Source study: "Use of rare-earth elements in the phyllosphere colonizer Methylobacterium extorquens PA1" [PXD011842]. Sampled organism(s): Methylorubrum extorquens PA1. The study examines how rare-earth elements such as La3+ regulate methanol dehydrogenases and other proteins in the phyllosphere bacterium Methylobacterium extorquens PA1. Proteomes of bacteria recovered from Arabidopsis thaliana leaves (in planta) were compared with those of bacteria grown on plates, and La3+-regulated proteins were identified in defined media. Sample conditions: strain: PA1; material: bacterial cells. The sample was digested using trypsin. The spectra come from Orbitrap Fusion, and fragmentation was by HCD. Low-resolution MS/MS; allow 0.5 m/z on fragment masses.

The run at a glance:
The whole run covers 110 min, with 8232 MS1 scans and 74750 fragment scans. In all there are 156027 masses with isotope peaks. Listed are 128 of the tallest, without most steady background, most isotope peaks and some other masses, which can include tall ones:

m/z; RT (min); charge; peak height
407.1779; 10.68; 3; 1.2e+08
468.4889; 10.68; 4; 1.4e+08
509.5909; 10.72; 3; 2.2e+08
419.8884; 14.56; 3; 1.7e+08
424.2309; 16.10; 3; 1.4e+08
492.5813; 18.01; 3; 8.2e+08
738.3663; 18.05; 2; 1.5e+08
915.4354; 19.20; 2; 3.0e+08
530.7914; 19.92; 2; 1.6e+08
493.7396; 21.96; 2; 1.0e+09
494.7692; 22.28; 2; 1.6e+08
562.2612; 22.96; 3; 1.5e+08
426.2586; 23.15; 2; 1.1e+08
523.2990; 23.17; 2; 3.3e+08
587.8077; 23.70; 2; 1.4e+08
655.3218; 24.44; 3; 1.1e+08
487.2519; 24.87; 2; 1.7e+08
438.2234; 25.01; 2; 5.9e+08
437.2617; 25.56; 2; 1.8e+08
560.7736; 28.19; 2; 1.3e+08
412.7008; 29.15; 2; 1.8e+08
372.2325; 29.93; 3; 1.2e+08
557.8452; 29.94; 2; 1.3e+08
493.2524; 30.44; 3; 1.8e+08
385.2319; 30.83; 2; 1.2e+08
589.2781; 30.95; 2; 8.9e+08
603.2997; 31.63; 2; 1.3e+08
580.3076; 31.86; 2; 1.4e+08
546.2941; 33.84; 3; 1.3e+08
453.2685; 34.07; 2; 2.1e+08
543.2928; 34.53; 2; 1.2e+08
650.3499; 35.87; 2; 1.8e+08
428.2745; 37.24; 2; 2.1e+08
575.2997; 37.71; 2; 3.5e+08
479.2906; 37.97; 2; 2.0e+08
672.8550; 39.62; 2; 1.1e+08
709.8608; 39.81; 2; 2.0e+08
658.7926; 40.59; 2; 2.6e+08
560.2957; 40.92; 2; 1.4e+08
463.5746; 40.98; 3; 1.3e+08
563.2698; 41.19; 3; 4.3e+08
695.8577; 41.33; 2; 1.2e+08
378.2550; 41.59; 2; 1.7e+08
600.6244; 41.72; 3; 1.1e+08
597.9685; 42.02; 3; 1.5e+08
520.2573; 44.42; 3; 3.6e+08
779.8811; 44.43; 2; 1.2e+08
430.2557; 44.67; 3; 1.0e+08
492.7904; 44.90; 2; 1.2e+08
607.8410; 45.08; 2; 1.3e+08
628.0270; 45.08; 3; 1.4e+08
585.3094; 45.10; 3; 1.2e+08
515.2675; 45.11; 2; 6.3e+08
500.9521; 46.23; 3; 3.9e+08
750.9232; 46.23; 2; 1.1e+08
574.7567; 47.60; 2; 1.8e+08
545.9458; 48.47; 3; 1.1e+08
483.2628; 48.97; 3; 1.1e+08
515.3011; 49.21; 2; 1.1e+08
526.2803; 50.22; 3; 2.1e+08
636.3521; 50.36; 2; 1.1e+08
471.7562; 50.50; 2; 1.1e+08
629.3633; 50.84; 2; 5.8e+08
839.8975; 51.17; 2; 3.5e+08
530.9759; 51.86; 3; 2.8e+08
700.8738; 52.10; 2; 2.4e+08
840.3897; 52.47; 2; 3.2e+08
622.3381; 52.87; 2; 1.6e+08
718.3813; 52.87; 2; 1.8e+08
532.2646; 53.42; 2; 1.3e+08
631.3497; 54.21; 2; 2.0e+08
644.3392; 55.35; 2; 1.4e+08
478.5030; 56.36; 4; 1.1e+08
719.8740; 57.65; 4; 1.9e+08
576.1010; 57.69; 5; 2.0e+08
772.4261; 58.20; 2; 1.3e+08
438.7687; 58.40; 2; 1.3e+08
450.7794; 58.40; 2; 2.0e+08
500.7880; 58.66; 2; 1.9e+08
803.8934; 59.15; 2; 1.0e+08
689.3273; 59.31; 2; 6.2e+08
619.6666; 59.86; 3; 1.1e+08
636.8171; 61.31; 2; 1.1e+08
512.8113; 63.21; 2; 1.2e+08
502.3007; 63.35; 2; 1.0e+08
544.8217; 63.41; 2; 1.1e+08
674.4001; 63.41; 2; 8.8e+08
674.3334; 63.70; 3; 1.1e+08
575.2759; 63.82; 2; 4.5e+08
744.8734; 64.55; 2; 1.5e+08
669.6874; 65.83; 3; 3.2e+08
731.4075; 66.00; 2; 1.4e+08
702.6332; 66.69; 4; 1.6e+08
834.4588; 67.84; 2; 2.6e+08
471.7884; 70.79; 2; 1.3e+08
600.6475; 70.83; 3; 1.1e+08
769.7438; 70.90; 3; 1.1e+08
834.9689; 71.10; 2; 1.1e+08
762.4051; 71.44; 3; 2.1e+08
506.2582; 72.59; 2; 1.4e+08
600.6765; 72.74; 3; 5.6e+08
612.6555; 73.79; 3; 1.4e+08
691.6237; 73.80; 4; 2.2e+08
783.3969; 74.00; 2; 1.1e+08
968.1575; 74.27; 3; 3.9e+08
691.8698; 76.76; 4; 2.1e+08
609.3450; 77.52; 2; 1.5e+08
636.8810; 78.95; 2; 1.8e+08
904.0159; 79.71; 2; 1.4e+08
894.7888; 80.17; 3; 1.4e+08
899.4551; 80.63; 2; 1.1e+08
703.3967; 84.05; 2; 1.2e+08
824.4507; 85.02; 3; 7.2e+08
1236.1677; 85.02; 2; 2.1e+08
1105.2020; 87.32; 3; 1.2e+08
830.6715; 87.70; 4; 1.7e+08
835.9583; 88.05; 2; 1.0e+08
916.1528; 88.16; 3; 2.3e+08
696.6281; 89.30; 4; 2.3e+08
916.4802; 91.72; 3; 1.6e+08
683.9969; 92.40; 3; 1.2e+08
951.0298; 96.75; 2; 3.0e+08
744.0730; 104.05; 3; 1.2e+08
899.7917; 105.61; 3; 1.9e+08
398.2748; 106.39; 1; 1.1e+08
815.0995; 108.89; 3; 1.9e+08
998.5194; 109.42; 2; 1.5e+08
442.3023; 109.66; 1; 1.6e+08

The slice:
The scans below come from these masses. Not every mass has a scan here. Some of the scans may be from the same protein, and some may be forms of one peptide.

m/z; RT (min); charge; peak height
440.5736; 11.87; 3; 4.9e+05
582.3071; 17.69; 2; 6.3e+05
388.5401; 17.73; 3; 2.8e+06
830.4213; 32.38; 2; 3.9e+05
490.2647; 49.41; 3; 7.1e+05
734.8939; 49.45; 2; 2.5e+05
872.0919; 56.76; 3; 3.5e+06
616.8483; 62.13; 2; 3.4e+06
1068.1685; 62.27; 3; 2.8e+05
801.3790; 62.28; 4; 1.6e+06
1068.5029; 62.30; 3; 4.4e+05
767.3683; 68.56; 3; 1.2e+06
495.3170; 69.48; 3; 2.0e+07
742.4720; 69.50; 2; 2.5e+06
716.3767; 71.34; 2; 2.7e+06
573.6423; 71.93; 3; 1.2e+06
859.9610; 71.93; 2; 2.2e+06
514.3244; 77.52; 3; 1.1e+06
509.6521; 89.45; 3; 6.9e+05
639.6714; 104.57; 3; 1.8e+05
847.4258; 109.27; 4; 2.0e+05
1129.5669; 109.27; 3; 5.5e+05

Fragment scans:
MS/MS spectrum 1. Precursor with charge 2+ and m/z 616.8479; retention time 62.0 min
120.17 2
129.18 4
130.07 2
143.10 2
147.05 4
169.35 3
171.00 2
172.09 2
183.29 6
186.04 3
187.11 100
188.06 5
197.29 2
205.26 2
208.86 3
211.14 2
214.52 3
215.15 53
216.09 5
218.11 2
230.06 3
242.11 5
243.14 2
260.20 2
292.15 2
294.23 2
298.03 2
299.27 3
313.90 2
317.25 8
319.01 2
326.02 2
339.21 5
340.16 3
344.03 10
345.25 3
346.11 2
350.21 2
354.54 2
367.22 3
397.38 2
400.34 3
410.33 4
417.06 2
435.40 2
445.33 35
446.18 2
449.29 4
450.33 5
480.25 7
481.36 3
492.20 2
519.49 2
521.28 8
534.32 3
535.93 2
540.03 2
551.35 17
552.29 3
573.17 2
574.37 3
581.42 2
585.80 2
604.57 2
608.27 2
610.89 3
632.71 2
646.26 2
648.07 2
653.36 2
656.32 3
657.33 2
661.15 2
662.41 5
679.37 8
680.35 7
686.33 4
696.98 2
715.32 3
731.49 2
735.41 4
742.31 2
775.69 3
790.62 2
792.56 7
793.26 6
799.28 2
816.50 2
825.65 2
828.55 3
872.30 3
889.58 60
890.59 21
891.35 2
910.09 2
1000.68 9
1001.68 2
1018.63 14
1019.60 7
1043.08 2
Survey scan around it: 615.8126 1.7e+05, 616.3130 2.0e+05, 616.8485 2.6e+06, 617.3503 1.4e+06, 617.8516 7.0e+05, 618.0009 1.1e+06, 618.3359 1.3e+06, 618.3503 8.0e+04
Peak labels: 147.05 = y1 +K, 260.20 = y2 +L, 317.25 = y3 +G, 480.25 = y4 +Y, 551.35 = y5 +A, 679.37 = y6 +Q, 792.56 = y7 +L, 889.58 = y8 +P, 445.33 = y8 2+, 1018.63 = y9 +E, 215.15 = b2 +TL, 344.03 = b3 +E, 129.18 = y1-H2O, 299.27 = y3-H2O, 534.32 = y5-NH3, 662.41 = y6-NH3, 1000.68 = y9-H2O, 735.41 = b7-H2O, 187.11 = a2, 481.36 = y4 isotope, 552.29 = y5 isotope, 890.59 = y8 isotope, 1001.68 = y9-H2O isotope, 1019.60 = y9 isotope
First choice: TLEPLQAYGLK (prob. 0.99)
Source protein: Iron-sulfur cluster carrier protein (Mchl_5025, B7KTZ9, Methylorubrum extorquens)

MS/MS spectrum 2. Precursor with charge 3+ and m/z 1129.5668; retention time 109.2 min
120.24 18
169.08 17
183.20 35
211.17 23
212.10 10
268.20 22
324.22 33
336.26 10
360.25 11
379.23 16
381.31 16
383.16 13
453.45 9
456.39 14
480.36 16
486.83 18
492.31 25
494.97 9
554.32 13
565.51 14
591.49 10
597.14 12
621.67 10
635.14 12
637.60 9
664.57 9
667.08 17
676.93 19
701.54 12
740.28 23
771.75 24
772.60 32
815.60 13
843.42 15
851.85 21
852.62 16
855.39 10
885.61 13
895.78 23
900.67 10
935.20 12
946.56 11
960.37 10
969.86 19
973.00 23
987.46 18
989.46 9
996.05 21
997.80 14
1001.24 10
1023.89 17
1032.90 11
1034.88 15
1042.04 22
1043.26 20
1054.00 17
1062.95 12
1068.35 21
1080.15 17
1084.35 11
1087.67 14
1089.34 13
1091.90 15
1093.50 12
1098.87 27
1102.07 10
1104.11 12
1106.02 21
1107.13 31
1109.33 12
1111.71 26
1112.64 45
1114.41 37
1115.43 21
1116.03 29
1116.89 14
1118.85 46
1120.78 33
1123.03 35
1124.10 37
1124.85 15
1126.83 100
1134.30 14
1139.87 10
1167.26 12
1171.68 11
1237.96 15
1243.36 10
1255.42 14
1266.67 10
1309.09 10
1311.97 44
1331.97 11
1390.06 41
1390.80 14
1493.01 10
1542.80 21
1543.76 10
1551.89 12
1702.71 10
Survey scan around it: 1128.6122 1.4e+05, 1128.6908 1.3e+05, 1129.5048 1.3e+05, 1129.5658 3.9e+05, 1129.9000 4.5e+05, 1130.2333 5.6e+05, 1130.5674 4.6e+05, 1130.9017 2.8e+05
Peak labels: 360.25 = y4, 554.32 = y6 +GH, 701.54 = y7 +F, 885.61 = y9 +AI, 486.83 = y10 2+ +S, 1114.41 = y12 +AA, 1171.68 = y13 +G, 771.75 = y16 2+ +PNC[Carbamidomethyl], 1702.71 = y17 +C[Carbamidomethyl], 851.85 = y17 2+, 1032.90 = y20 2+ +TFI, 1068.35 = y21 2+ +A, 1255.42 = y24 2+ +ENM, 1311.97 = y25 2+ +I, 1390.06 = y27 2+ +GV, 383.16 = b4, 169.08 = b2-H2O, 268.20 = b3-H2O, 1542.80 = y16 or b30 2+, 120.24 = imm F, 1115.43 = y12 isotope
First choice: VSVPILGVIENMATFIC[Carbamidomethyl]PNC[Carbamidomethyl]GAASAIFGHGGAR (prob. 0.99)
Source protein: Iron-sulfur cluster carrier protein (Mchl_5025, B7KTZ9, Methylorubrum extorquens)

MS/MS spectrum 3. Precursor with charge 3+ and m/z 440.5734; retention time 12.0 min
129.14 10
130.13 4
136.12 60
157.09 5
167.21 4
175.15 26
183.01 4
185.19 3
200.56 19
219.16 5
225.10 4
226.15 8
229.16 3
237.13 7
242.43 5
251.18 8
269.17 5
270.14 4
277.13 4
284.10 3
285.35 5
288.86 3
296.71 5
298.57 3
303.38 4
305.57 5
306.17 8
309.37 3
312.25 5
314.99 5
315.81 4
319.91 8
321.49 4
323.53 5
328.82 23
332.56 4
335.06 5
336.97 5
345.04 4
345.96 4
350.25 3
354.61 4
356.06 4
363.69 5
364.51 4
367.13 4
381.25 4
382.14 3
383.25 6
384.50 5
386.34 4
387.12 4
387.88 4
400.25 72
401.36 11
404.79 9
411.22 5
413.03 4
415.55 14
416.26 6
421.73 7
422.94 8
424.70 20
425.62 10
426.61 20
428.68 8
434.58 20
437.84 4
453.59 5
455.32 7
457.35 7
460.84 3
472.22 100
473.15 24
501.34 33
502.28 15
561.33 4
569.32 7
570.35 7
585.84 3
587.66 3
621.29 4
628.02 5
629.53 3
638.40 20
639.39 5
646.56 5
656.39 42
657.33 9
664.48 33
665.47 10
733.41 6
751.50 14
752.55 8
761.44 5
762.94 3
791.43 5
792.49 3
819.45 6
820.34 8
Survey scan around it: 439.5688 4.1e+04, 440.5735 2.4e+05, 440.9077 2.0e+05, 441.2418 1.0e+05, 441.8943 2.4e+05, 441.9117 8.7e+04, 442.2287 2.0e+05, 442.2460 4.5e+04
Peak labels: 175.15 = y1 +R, 400.25 = y3 +PK, 501.34 = y4 +T, 664.48 = y5 +Y, 751.50 = y6 +S, 424.70 = y7 2+ +P, 472.22 = b4, 569.32 = b5 +P, 656.39 = b6 +S, 328.82 = b6 2+, 819.45 = b7 +Y, 638.40 = b6-H2O, 319.91 = b6-H2O 2+, 129.14 = a1, 251.18 = y4 2+ or y6 3+, 434.58 = p-H2O 3+, 136.12 = imm Y, 401.36 = y3 isotope, 473.15 = b4 isotope, 502.28 = y4 isotope, 639.39 = b6-H2O isotope, 657.33 = b6 isotope, 665.47 = y5 isotope, 752.55 = y6 isotope
First choice: RISDPSYTPKR (prob. 0.99)
Source protein: Uncharacterized protein (BK022_24945, A0A1S1P052, Methylorubrum extorquens)

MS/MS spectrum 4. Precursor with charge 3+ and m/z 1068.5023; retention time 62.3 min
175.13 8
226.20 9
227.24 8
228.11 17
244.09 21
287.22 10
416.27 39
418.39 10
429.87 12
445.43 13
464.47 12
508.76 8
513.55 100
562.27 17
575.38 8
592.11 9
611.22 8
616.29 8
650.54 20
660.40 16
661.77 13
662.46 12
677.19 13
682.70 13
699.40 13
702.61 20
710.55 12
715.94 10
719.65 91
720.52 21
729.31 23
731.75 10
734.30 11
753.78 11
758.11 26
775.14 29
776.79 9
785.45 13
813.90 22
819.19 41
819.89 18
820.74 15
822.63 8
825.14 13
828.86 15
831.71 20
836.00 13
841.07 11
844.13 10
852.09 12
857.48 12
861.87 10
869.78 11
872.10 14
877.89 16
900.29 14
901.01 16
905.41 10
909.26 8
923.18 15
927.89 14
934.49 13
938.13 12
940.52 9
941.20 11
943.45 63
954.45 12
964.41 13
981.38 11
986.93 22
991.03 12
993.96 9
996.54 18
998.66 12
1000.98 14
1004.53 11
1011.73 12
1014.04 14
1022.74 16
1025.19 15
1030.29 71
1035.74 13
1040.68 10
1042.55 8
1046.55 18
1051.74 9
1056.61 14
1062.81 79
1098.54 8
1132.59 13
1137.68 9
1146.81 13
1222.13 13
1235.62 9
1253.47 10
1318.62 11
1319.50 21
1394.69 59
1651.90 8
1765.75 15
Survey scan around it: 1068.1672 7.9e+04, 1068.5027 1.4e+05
Peak labels: 175.13 = y1 +R, 416.27 = y3 +LQ, 699.40 = y6 +PAD, 513.55 = y9 2+ +VAR, 719.65 = y13 2+, 776.79 = y14 2+ +D, 841.07 = y15 2+ +Q, 869.78 = y16 2+ +G, 943.45 = y17 2+ +F, 1000.98 = y18 2+ +D, 729.31 = y20 3+ +GQ, 819.19 = y22 3+ +RN, 1030.29 = y28 3+, 562.27 = b5, 1318.62 = b12, 1765.75 = b16, 1235.62 = y11-H2O, 616.29 = b6-NH3
First choice: DFNANADRNGQDFGQDSPLDVARPADLQR picked at isotope +1 (prob. 0.50); DFNANADRN[Deamidated]GQDFGQDSPLDVARPADLQR (prob. 0.10)
A deamidated peptide is hard to tell from a heavier isotope of the unmodified one.
Source protein: Uncharacterized protein (BK022_24945, A0A1S1P052, Methylorubrum extorquens), if the peptide is right

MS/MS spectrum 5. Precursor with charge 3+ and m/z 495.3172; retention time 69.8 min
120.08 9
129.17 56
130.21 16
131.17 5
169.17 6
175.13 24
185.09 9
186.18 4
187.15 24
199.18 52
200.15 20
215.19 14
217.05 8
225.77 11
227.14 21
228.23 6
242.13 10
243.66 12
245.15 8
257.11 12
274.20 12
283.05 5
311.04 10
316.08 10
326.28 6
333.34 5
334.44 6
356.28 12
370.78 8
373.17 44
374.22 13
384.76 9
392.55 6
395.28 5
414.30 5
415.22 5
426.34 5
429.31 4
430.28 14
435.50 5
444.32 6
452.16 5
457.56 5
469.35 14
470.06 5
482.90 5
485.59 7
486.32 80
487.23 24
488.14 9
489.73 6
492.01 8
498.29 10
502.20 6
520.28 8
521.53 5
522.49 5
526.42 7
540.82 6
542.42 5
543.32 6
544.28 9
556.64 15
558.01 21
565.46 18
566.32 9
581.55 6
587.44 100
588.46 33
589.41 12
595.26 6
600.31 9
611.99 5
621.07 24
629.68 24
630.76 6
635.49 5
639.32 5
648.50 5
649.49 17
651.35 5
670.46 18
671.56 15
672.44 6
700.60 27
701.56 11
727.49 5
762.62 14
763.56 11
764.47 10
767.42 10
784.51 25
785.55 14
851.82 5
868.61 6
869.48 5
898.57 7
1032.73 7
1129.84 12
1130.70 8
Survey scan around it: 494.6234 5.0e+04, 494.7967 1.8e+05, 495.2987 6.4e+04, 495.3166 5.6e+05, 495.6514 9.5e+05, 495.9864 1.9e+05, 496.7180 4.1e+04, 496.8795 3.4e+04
Peak labels: 175.13 = y1 +R, 274.20 = y2 +V, 373.17 = y3 +V, 187.15 = y3 2+, 486.32 = y4 +I, 243.66 = y4 2+, 587.44 = y5 +T, 700.60 = y6 +L, 1032.73 = y9 +FAN, 1129.84 = y10 +P, 565.46 = y10 2+, 629.68 = y11 2+ +K, 670.46 = b6, 784.51 = b7 +N, 356.28 = y3-NH3, 469.35 = y4-NH3, 199.18 = a2, 227.14 = b2 or b4 2+, 556.64 = b10 2+ or y10-H2O 2+, 120.08 = imm F, 374.22 = y3 isotope, 487.23 = y4 isotope, 588.46 = y5 isotope, 701.56 = y6 isotope, 785.55 = b7 isotope, 1130.70 = y10 isotope
First choice: ILKPFANLTIVVR (prob. 0.99)
Source protein: Large ribosomal subunit protein uL22 (rplV, A9W4Q6, Methylorubrum extorquens)

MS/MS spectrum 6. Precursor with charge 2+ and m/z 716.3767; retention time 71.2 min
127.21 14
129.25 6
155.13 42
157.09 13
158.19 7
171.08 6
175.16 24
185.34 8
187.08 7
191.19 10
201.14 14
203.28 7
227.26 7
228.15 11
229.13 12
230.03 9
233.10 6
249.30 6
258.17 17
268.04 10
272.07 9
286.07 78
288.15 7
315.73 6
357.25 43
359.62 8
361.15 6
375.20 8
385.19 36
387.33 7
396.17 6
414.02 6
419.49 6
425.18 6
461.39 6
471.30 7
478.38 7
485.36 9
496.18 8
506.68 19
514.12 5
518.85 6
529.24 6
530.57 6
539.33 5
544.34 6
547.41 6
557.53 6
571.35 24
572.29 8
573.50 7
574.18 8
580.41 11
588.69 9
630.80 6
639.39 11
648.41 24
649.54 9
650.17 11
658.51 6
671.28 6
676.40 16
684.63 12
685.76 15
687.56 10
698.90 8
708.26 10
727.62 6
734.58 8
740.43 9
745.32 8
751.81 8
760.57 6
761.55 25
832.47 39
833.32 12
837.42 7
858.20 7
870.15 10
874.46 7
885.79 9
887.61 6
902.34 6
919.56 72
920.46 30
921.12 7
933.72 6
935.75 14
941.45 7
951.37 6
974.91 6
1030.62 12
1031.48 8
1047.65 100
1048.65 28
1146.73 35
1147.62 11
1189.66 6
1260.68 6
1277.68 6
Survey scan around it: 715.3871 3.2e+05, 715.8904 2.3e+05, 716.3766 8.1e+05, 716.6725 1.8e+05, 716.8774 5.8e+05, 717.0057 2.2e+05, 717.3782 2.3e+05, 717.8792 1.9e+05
Peak labels: 175.16 = y1 +R, 288.15 = y2 +L, 547.41 = y4 +QM, 648.41 = y5 +T, 761.55 = y6 +I, 832.47 = y7 +A, 919.56 = y8 +S, 1047.65 = y9 +Q, 1146.73 = y10 +V, 1277.68 = y11 +M, 639.39 = y11 2+, 155.13 = b2 +GP, 286.07 = b3 +M, 385.19 = b4 +V, 671.28 = b7 +QSA, 157.09 = y1-H2O, 529.24 = y4-H2O, 1030.62 = y9-NH3, 1260.68 = y11-NH3, 496.18 = b5-NH3, 127.21 = a2, 258.17 = a3, 357.25 = a4, 485.36 = a5, 649.54 = y5 isotope, 833.32 = y7 isotope, 920.46 = y8 isotope, 1031.48 = y9-NH3 isotope, 1048.65 = y9 isotope, 1147.62 = y10 isotope
First choice: GPMVQSAITQMLR (prob. 0.99)
Source protein: Iron-sulfur cluster carrier protein (Mchl_5025, B7KTZ9, Methylorubrum extorquens)

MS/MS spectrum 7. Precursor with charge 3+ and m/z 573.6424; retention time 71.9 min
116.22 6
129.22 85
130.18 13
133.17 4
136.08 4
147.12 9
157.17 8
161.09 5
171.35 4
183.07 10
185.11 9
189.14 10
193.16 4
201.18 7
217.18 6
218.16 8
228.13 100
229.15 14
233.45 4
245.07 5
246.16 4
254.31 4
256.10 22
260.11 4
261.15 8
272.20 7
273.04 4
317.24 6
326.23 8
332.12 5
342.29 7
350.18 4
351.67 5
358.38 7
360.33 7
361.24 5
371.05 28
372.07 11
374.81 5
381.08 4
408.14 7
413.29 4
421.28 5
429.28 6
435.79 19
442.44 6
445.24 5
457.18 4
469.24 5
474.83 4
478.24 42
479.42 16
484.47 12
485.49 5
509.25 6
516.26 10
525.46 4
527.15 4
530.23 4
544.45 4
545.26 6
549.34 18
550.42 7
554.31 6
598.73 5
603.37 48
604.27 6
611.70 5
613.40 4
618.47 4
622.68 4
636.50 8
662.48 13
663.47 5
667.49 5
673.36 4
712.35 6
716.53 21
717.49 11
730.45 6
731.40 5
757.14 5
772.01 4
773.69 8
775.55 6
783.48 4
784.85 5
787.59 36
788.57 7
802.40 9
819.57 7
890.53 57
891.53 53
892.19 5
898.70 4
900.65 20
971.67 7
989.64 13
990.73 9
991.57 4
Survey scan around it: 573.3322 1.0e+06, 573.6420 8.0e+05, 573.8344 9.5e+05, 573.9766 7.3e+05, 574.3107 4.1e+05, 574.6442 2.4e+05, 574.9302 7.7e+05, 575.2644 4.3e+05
Peak labels: 147.12 = y1 +K, 317.24 = y3 +GL, 445.24 = y4 +Q, 516.26 = y5 +A, 603.37 = y6 +S, 716.53 = y7 +L, 787.59 = y8 +A, 900.65 = y9 +L, 971.67 = y10 +A, 189.14 = b2 +ST, 261.15 = b5 2+ +TAC[Carbamidomethyl], 129.22 = y1-H2O, 272.20 = b3-H2O, 802.40 = b8-NH3, 604.27 = y6 isotope, 717.49 = y7 isotope, 788.57 = y8 isotope
First choice: STTAC[Carbamidomethyl]NLALALSAQGLK (prob. 0.99)
Source protein: Iron-sulfur cluster carrier protein (Mchl_5025, B7KTZ9, Methylorubrum extorquens)

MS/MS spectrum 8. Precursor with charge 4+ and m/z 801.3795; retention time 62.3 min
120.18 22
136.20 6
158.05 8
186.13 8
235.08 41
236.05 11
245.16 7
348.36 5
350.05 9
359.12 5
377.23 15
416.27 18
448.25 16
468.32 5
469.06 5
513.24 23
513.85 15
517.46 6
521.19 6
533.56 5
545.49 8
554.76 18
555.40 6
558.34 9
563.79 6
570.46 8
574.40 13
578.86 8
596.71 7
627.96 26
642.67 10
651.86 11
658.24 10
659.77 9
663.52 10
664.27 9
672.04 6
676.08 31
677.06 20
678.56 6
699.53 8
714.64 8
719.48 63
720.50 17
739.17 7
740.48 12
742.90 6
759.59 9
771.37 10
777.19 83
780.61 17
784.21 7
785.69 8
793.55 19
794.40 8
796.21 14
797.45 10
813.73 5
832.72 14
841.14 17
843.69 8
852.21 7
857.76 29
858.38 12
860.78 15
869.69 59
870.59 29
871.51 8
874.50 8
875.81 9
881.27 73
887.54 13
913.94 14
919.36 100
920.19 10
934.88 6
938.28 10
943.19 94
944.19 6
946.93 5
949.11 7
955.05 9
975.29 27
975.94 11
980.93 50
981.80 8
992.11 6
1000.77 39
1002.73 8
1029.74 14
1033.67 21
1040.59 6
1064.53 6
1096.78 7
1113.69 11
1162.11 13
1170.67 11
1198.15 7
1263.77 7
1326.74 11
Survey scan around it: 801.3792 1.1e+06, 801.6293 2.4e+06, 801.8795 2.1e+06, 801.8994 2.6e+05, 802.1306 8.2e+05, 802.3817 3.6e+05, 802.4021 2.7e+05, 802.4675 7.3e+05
Peak labels: 416.27 = y3 +LQR, 699.53 = y6 +PAD, 676.08 = y12 2+, 719.48 = y13 2+ +S, 777.19 = y14 2+ +D, 841.14 = y15 2+ +Q, 869.69 = y16 2+ +G, 943.19 = y17 2+ +F, 1000.77 = y18 2+ +D, 1064.53 = y19 2+ +Q, 857.76 = y23 3+, 881.27 = y24 3+ +A, 919.36 = y25 3+ +N, 980.93 = y27 3+ +NA, 377.23 = b3 +DFN, 448.25 = b4 +A, 659.77 = b12 2+, 158.05 = y1-NH3, 245.16 = b2-H2O, 359.12 = b3-H2O, 874.50 = b16-H2O 2+, 235.08 = a2, 513.24 = y4-H2O or y9 2+, 120.18 = imm F
First choice: DFNANADRNGQDFGQDSPLDVARPADLQR (prob. 0.99)
Source protein: Uncharacterized protein (BK022_24945, A0A1S1P052, Methylorubrum extorquens)

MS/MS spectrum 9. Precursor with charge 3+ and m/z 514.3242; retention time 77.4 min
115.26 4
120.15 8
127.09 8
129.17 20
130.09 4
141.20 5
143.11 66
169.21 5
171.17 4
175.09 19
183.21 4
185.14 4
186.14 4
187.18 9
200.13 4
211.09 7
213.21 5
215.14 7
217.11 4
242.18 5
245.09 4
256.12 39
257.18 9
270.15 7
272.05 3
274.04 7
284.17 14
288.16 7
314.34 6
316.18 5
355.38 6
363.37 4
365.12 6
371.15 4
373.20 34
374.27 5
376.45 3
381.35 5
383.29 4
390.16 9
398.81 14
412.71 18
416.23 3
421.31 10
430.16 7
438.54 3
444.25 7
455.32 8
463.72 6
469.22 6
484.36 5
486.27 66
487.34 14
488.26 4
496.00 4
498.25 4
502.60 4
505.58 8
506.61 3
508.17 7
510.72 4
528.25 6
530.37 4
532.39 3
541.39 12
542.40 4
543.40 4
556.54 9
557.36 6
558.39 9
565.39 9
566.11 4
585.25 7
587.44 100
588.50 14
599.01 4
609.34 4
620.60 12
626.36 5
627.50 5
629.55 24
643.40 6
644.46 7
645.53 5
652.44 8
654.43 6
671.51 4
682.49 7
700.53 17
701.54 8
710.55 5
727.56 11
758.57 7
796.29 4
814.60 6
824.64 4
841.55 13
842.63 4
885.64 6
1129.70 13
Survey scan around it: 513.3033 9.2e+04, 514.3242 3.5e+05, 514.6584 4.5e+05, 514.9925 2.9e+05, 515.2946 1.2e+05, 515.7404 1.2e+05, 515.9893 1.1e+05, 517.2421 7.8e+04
Relative to scan 5, the neutral mass is about 57.02 Da heavier. Recurring here: scan 5's y3, y3 2+, y4, y5, y6, y10, y10 2+ and y11 2+. Moved by the same mass: that scan's b6 to 727.56, b7 to 841.55.
Peak labels: 175.09 = y1 +R, 373.20 = y3 +VV, 187.18 = y3 2+, 486.27 = y4 +I, 587.44 = y5 +T, 700.53 = y6 +L, 814.60 = y7 +N, 885.64 = y8 +A, 1129.70 = y10 +PF, 565.39 = y10 2+, 629.55 = y11 2+ +K, 171.17 = b1 +[Carbamidomethyl]-I, 284.17 = b2 +L, 727.56 = b6, 841.55 = b7 +N, 421.31 = b7 2+, 398.81 = y7-H2O 2+, 556.54 = y10-H2O 2+, 620.60 = y11-H2O 2+, 143.11 = a1, 256.12 = a2 or y2-H2O, 120.15 = imm F, 374.27 = y3 isotope, 487.34 = y4 isotope, 588.50 = y5 isotope, 701.54 = y6 isotope, 842.63 = b7 isotope
First choice: [Carbamidomethyl]-ILKPFANLTIVVR (prob. 0.85)
Source protein: Large ribosomal subunit protein uL22 (rplV, A9W4Q6, Methylorubrum extorquens)

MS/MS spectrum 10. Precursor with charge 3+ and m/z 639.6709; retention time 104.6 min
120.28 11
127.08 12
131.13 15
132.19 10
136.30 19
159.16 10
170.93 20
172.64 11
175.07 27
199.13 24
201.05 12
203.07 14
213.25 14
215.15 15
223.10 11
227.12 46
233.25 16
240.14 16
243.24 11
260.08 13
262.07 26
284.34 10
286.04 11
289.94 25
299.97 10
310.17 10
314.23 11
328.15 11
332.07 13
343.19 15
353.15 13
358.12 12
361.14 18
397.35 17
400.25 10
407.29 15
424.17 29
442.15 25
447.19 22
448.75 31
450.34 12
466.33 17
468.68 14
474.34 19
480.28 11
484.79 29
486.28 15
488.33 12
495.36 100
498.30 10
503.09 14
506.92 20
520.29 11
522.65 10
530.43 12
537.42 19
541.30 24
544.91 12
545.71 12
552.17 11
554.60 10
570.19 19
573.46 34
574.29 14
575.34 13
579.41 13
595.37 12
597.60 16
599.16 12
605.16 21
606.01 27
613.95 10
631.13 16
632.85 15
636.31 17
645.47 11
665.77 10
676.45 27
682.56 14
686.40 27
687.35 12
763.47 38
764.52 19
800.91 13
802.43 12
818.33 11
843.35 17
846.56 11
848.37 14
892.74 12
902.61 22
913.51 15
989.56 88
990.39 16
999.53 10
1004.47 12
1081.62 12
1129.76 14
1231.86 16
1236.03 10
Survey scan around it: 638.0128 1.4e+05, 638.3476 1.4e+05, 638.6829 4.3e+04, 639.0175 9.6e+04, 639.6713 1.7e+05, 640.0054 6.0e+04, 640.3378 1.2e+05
Peak labels: 361.14 = y2 +WR, 474.34 = y3 +I, 605.16 = y4 +M, 676.45 = y5 +A, 763.47 = y6 +S, 989.56 = y8 +PE, 495.36 = y8 2+, 203.07 = b2 +AM, 573.46 = b6, 686.40 = b7 +L, 400.25 = b8 2+ +I, 262.07 = a3, 175.07 = y1 or a2, 159.16 = imm W, 574.29 = b6 isotope, 687.35 = b7 isotope, 764.52 = y6 isotope, 990.39 = y8 isotope
First choice: AMSIGLLIEPESAMIWR (prob. 0.99)
Source protein: Iron-sulfur cluster carrier protein (Mchl_5025, B7KTZ9, Methylorubrum extorquens)

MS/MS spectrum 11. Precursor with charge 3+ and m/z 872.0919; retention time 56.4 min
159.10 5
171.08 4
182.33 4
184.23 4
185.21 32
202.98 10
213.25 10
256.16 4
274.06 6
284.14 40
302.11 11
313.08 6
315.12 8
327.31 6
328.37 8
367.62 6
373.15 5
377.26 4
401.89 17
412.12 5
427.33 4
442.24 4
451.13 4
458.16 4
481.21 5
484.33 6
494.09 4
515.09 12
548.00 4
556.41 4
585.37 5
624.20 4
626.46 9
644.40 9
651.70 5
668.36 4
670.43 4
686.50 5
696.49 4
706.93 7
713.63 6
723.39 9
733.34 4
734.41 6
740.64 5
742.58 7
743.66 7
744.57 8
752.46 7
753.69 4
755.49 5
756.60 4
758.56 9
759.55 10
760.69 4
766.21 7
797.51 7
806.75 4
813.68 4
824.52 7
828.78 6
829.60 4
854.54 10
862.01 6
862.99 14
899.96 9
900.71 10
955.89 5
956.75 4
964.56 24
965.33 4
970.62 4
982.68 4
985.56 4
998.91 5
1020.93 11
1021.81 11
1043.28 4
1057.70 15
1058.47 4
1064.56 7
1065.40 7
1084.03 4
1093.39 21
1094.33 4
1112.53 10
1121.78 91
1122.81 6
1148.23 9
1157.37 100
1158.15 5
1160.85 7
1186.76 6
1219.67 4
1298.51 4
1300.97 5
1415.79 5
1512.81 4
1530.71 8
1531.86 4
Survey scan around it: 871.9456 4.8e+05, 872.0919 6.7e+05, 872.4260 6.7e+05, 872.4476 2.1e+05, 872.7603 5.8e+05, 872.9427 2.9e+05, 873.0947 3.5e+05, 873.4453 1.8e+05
Peak labels: 982.68 = y8, 706.93 = y12 2+, 899.96 = y16 2+, 1020.93 = y18 2+ +IE, 1064.56 = y19 2+ +S, 1093.39 = y20 2+ +G, 1121.78 = y21 2+ +G, 1157.37 = y22 2+ +A, 202.98 = b2 +DS, 302.11 = b3 +V, 373.15 = b4 +A, 752.46 = b16 2+, 1112.53 = y21-H2O 2+, 1148.23 = y22-H2O 2+, 185.21 = b2-H2O, 284.14 = b3-H2O, 274.06 = a3, 723.39 = y20-H2O 3+ or y20-NH3 3+
First choice: DSVAGGSIESVEATEAETPPENLRR (prob. 0.99)
Source protein: Uncharacterized protein (BK022_24945, A0A1S1P052, Methylorubrum extorquens)

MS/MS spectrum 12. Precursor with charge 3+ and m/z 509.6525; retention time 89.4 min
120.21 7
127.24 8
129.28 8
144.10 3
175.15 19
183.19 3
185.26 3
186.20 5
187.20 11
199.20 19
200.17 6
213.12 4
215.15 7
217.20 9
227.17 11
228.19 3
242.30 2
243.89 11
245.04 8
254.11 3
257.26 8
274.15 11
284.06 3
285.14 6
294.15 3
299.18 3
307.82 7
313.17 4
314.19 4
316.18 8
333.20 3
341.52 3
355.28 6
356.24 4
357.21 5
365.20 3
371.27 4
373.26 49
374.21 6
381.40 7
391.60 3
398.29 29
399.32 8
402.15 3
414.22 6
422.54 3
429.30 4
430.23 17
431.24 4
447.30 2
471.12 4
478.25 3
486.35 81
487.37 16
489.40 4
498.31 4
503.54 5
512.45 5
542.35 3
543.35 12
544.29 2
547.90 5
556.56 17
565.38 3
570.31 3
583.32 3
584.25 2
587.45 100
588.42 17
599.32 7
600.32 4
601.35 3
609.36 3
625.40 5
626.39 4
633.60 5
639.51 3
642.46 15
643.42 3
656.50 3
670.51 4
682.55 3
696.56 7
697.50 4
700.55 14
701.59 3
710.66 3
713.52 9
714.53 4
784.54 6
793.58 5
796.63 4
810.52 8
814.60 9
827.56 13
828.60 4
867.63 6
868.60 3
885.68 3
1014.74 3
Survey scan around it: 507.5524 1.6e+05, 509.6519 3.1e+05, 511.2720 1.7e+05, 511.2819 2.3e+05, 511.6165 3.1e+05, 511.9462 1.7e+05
Against scan 9, the neutral mass is about 14.02 Da lighter. The peaks in common include that scan's y3, y3 2+, y4, y5, y6, y7, y8 and y10 2+. Shifted by that mass: scan 9's b6 to 713.52, b7 to 827.56.
Peak labels: 175.15 = y1 +R, 274.15 = y2 +V, 373.26 = y3 +V, 187.20 = y3 2+, 486.35 = y4 +I, 243.89 = y4 2+, 587.45 = y5 +T, 700.55 = y6 +L, 814.60 = y7 +N, 885.68 = y8 +A, 565.38 = y10 2+ +PF, 227.17 = b2 +IL, 398.29 = b3 +K[Carbamyl], 642.46 = b5 +PF, 713.52 = b6 +A, 827.56 = b7 +N, 556.56 = y10-H2O 2+, 625.40 = b5-NH3, 810.52 = b7-NH3, 199.20 = a2, 120.21 = imm F, 374.21 = y3 isotope, 399.32 = b3 isotope, 487.37 = y4 isotope, 588.42 = y5 isotope, 643.42 = b5 isotope, 701.59 = y6 isotope, 714.53 = b6 isotope, 828.60 = b7 isotope
First choice: ILK[Carbamyl]PFANLTIVVR (prob. 0.60); [Carbamyl]-ILKPFANLTIVVR (prob. 0.30)
The peaks do not settle the modification site.
Source protein: Large ribosomal subunit protein uL22 (rplV, A9W4Q6, Methylorubrum extorquens)

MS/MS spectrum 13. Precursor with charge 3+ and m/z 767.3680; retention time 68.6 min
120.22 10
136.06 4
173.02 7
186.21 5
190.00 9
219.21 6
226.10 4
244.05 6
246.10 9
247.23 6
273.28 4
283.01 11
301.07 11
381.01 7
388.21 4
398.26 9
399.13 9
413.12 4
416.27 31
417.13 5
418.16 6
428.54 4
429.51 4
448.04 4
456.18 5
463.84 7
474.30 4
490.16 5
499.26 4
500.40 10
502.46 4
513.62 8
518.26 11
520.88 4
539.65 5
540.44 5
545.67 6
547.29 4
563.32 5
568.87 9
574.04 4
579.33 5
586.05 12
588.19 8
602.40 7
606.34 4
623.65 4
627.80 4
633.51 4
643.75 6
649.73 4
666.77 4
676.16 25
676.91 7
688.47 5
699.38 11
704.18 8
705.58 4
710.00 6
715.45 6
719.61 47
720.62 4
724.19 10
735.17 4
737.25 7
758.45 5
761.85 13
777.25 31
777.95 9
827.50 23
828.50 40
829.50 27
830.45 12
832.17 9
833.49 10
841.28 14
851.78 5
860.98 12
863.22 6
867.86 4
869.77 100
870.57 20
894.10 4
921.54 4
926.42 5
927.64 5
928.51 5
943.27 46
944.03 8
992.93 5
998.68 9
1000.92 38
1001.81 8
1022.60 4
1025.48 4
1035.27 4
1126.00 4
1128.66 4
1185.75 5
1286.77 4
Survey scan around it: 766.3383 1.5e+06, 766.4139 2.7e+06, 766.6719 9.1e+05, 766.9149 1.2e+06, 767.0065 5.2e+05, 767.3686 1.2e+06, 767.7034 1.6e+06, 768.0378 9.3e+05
Against scan 8, this peptide measures about 902.41 Da lighter. Recurring here: scan 8's y3, y6, y12 2+, y13 2+, y14 2+, y16 2+ and y18 2+.
Peak labels: 416.27 = y3 +LQR, 602.40 = y5 +AD, 699.38 = y6 +P, 926.42 = y8 +AR, 1025.48 = y9 +V, 513.62 = y9 2+, 676.16 = y12 2+ +PLD, 719.61 = y13 2+ +S, 777.25 = y14 2+ +D, 869.77 = y16 2+ +GQ, 1000.92 = y18 2+ +DF, 173.02 = b2 +N[Deamidated]G, 301.07 = b3 +Q, 563.32 = b5 +DF, 863.22 = b8 +GQD, 832.17 = y15-H2O 2+, 283.01 = b3-H2O, 398.26 = y3-H2O or b4-H2O, 841.28 = y15 2+ or b16-H2O 2+, 943.27 = y17 2+ or b18 2+, 120.22 = imm F, 417.13 = y3 isotope
First choice: N[Deamidated]GQDFGQDSPLDVARPADLQR (prob. 0.95)
Source protein: Uncharacterized protein (BK022_24945, A0A1S1P052, Methylorubrum extorquens)

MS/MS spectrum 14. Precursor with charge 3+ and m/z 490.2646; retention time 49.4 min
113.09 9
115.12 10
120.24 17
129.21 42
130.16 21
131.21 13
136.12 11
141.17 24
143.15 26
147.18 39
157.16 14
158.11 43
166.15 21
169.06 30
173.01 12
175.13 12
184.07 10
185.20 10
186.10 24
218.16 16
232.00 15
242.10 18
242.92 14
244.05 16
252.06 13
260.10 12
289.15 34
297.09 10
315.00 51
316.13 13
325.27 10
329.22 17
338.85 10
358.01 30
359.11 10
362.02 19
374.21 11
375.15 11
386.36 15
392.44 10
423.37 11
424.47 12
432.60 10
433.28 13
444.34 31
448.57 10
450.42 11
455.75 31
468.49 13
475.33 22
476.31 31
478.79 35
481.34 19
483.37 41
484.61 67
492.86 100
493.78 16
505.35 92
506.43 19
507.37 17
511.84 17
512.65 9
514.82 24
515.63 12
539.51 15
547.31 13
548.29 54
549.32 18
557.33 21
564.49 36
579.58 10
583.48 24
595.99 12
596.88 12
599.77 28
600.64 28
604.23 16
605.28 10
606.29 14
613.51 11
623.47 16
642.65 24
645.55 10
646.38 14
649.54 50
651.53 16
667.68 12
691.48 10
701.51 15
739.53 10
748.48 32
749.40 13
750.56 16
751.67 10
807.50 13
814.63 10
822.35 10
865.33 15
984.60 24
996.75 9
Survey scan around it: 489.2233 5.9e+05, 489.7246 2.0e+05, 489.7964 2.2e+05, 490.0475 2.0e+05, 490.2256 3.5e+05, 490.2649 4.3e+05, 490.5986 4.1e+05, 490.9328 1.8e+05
Peak labels: 147.18 = y1 +K, 260.10 = y2 +L, 423.37 = y3 +Y, 651.53 = y5 +VE, 750.56 = y6 +V, 444.34 = y7 2+ +H, 984.60 = y8 +P, 492.86 = y8 2+, 557.33 = y9 2+ +E, 642.65 = y11 2+ +GI, 186.10 = b2 +NA, 129.21 = y1-H2O, 169.06 = b2-NH3, 158.11 = a2, 484.61 = p-H2O 3+, 136.12 = imm Y
First choice: NAGIEPHVVEYLK (prob. 0.99)
Source protein: Arsenate reductase (BK022_22325, A0A1S1P166, Methylorubrum extorquens)

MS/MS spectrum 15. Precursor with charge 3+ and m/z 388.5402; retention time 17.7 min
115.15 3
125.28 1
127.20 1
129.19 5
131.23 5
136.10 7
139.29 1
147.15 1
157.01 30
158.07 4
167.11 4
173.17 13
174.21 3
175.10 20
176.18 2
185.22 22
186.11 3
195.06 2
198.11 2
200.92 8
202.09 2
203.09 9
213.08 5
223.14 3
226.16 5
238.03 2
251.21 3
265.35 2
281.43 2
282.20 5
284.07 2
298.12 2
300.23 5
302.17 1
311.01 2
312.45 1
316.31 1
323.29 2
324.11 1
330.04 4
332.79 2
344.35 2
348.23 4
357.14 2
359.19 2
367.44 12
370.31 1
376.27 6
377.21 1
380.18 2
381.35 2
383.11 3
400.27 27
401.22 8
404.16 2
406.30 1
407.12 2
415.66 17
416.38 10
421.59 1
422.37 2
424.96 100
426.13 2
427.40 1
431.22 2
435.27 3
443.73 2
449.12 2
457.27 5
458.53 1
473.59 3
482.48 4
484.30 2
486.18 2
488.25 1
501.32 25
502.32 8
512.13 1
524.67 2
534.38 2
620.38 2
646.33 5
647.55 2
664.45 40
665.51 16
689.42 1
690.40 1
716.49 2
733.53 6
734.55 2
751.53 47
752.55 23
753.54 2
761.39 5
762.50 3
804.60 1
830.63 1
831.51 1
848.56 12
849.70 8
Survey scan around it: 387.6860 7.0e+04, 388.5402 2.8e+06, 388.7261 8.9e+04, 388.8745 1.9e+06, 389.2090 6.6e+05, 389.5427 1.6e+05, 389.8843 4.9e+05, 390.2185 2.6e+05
Compared with scan 3, the neutral mass is about 156.10 Da lighter. The peaks in common include scan 3's y1, y3, y4, y5, y6 and y7 2+.
Peak labels: 175.10 = y1 +R, 400.27 = y3 +PK, 501.32 = y4 +T, 664.45 = y5 +Y, 751.53 = y6 +S, 376.27 = y6 2+, 848.56 = y7 +P, 424.96 = y7 2+, 157.01 = y1-H2O, 367.44 = y6-H2O 2+, 415.66 = y7-H2O 2+, 298.12 = b3-H2O, 173.17 = a2, 136.10 = imm Y, 401.22 = y3 isotope, 502.32 = y4 isotope, 665.51 = y5 isotope, 752.55 = y6 isotope, 849.70 = y7 isotope
First choice: ISDPSYTPKR (prob. 0.99)
Source protein: Uncharacterized protein (BK022_24945, A0A1S1P052, Methylorubrum extorquens)

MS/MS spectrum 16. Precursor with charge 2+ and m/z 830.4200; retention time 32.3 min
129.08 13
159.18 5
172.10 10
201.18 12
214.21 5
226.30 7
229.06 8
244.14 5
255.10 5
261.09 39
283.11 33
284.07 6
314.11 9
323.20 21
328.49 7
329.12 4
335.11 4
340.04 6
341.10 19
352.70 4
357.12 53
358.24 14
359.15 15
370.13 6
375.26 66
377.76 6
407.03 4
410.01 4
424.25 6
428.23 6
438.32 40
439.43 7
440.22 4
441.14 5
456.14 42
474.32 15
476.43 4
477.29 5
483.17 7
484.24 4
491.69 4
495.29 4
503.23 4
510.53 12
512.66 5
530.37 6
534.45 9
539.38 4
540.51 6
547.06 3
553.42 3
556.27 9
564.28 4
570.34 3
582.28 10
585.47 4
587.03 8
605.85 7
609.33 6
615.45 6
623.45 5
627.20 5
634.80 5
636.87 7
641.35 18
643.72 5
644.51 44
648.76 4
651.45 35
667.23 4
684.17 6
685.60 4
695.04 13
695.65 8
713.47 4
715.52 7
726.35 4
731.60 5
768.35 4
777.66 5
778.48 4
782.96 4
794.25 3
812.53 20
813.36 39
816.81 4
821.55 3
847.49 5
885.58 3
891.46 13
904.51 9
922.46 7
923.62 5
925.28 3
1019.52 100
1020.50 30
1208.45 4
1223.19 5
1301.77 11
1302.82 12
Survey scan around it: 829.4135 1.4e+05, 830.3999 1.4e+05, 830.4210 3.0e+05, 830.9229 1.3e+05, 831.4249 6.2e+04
Peak labels: 438.32 = y4, 539.38 = y5 +T, 922.46 = y10, 1019.52 = y11 +P, 510.53 = y11 2+, 1301.77 = y14 +PGQ, 651.45 = y14 2+, 695.04 = y15 2+ +S, 201.18 = b2 +AE, 359.15 = b4 +AS, 456.14 = b5 +P, 641.35 = b7 +GQ, 323.20 = y3-H2O, 904.51 = y10-H2O, 495.29 = b6-H2O, 623.45 = b7-H2O, 428.23 = a5, 341.10 = y3 or b4-H2O, 439.43 = y4 isotope, 923.62 = y10 isotope, 1020.50 = y11 isotope
First choice: AEASPGQPPASGATPPKP (prob. 0.99)
Source protein: Gluconate 2-dehydrogenase (BK022_04520, A0A1S1PC62, Methylorubrum extorquens)

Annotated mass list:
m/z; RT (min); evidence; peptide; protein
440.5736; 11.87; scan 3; RISDPSYTPKR; Uncharacterized protein (A0A1S1P052)
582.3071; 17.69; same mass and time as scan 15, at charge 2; ISDPSYTPKR; Uncharacterized protein (A0A1S1P052)
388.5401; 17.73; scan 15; ISDPSYTPKR; Uncharacterized protein (A0A1S1P052)
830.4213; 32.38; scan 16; AEASPGQPPASGATPPKP; Gluconate 2-dehydrogenase (A0A1S1PC62)
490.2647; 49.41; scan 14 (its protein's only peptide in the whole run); NAGIEPHVVEYLK; Arsenate reductase (A0A1S1P166) (rests on one peptide)
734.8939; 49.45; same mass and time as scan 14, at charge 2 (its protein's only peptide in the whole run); NAGIEPHVVEYLK; Arsenate reductase (A0A1S1P166) (rests on one peptide)
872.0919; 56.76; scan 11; DSVAGGSIESVEATEAETPPENLRR; Uncharacterized protein (A0A1S1P052)
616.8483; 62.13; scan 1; TLEPLQAYGLK; Iron-sulfur cluster carrier protein (B7KTZ9)
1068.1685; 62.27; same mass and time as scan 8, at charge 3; DFNANADRNGQDFGQDSPLDVARPADLQR; Uncharacterized protein (A0A1S1P052)
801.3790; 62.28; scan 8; DFNANADRNGQDFGQDSPLDVARPADLQR; Uncharacterized protein (A0A1S1P052)
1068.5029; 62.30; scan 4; DFNANADRNGQDFGQDSPLDVARPADLQR picked at isotope +1 (only a guess); Uncharacterized protein (A0A1S1P052), if the peptide is right
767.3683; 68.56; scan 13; N[Deamidated]GQDFGQDSPLDVARPADLQR; Uncharacterized protein (A0A1S1P052)
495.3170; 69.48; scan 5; ILKPFANLTIVVR; rplV
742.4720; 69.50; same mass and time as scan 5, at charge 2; ILKPFANLTIVVR; rplV
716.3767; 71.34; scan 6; GPMVQSAITQMLR; Iron-sulfur cluster carrier protein (B7KTZ9)
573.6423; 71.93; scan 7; STTAC[Carbamidomethyl]NLALALSAQGLK; Iron-sulfur cluster carrier protein (B7KTZ9)
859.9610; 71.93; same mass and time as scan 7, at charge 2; STTAC[Carbamidomethyl]NLALALSAQGLK; Iron-sulfur cluster carrier protein (B7KTZ9)
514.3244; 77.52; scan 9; [Carbamidomethyl]-ILKPFANLTIVVR; rplV
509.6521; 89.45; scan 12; ILK[Carbamyl]PFANLTIVVR (site uncertain); rplV
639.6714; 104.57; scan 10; AMSIGLLIEPESAMIWR; Iron-sulfur cluster carrier protein (B7KTZ9)
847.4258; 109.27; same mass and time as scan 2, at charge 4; VSVPILGVIENMATFIC[Carbamidomethyl]PNC[Carbamidomethyl]GAASAIFGHGGAR; Iron-sulfur cluster carrier protein (B7KTZ9)
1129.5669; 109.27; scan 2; VSVPILGVIENMATFIC[Carbamidomethyl]PNC[Carbamidomethyl]GAASAIFGHGGAR; Iron-sulfur cluster carrier protein (B7KTZ9)

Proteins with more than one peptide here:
- Scans 1, 2, 6, 7 and 10: 5 peptides of Iron-sulfur cluster carrier protein (Mchl_5025, B7KTZ9, Methylorubrum extorquens). These scans cover residues 130-146, 176-216 and 274-306 of its 375 residues.
- Scans 3, 8, 11, 13 and 15: 5 peptides of Uncharacterized protein (BK022_24945, A0A1S1P052, Methylorubrum extorquens). These scans cover residues 12-40 and 63-97 of its 97 residues. Scan 4 may belong here too.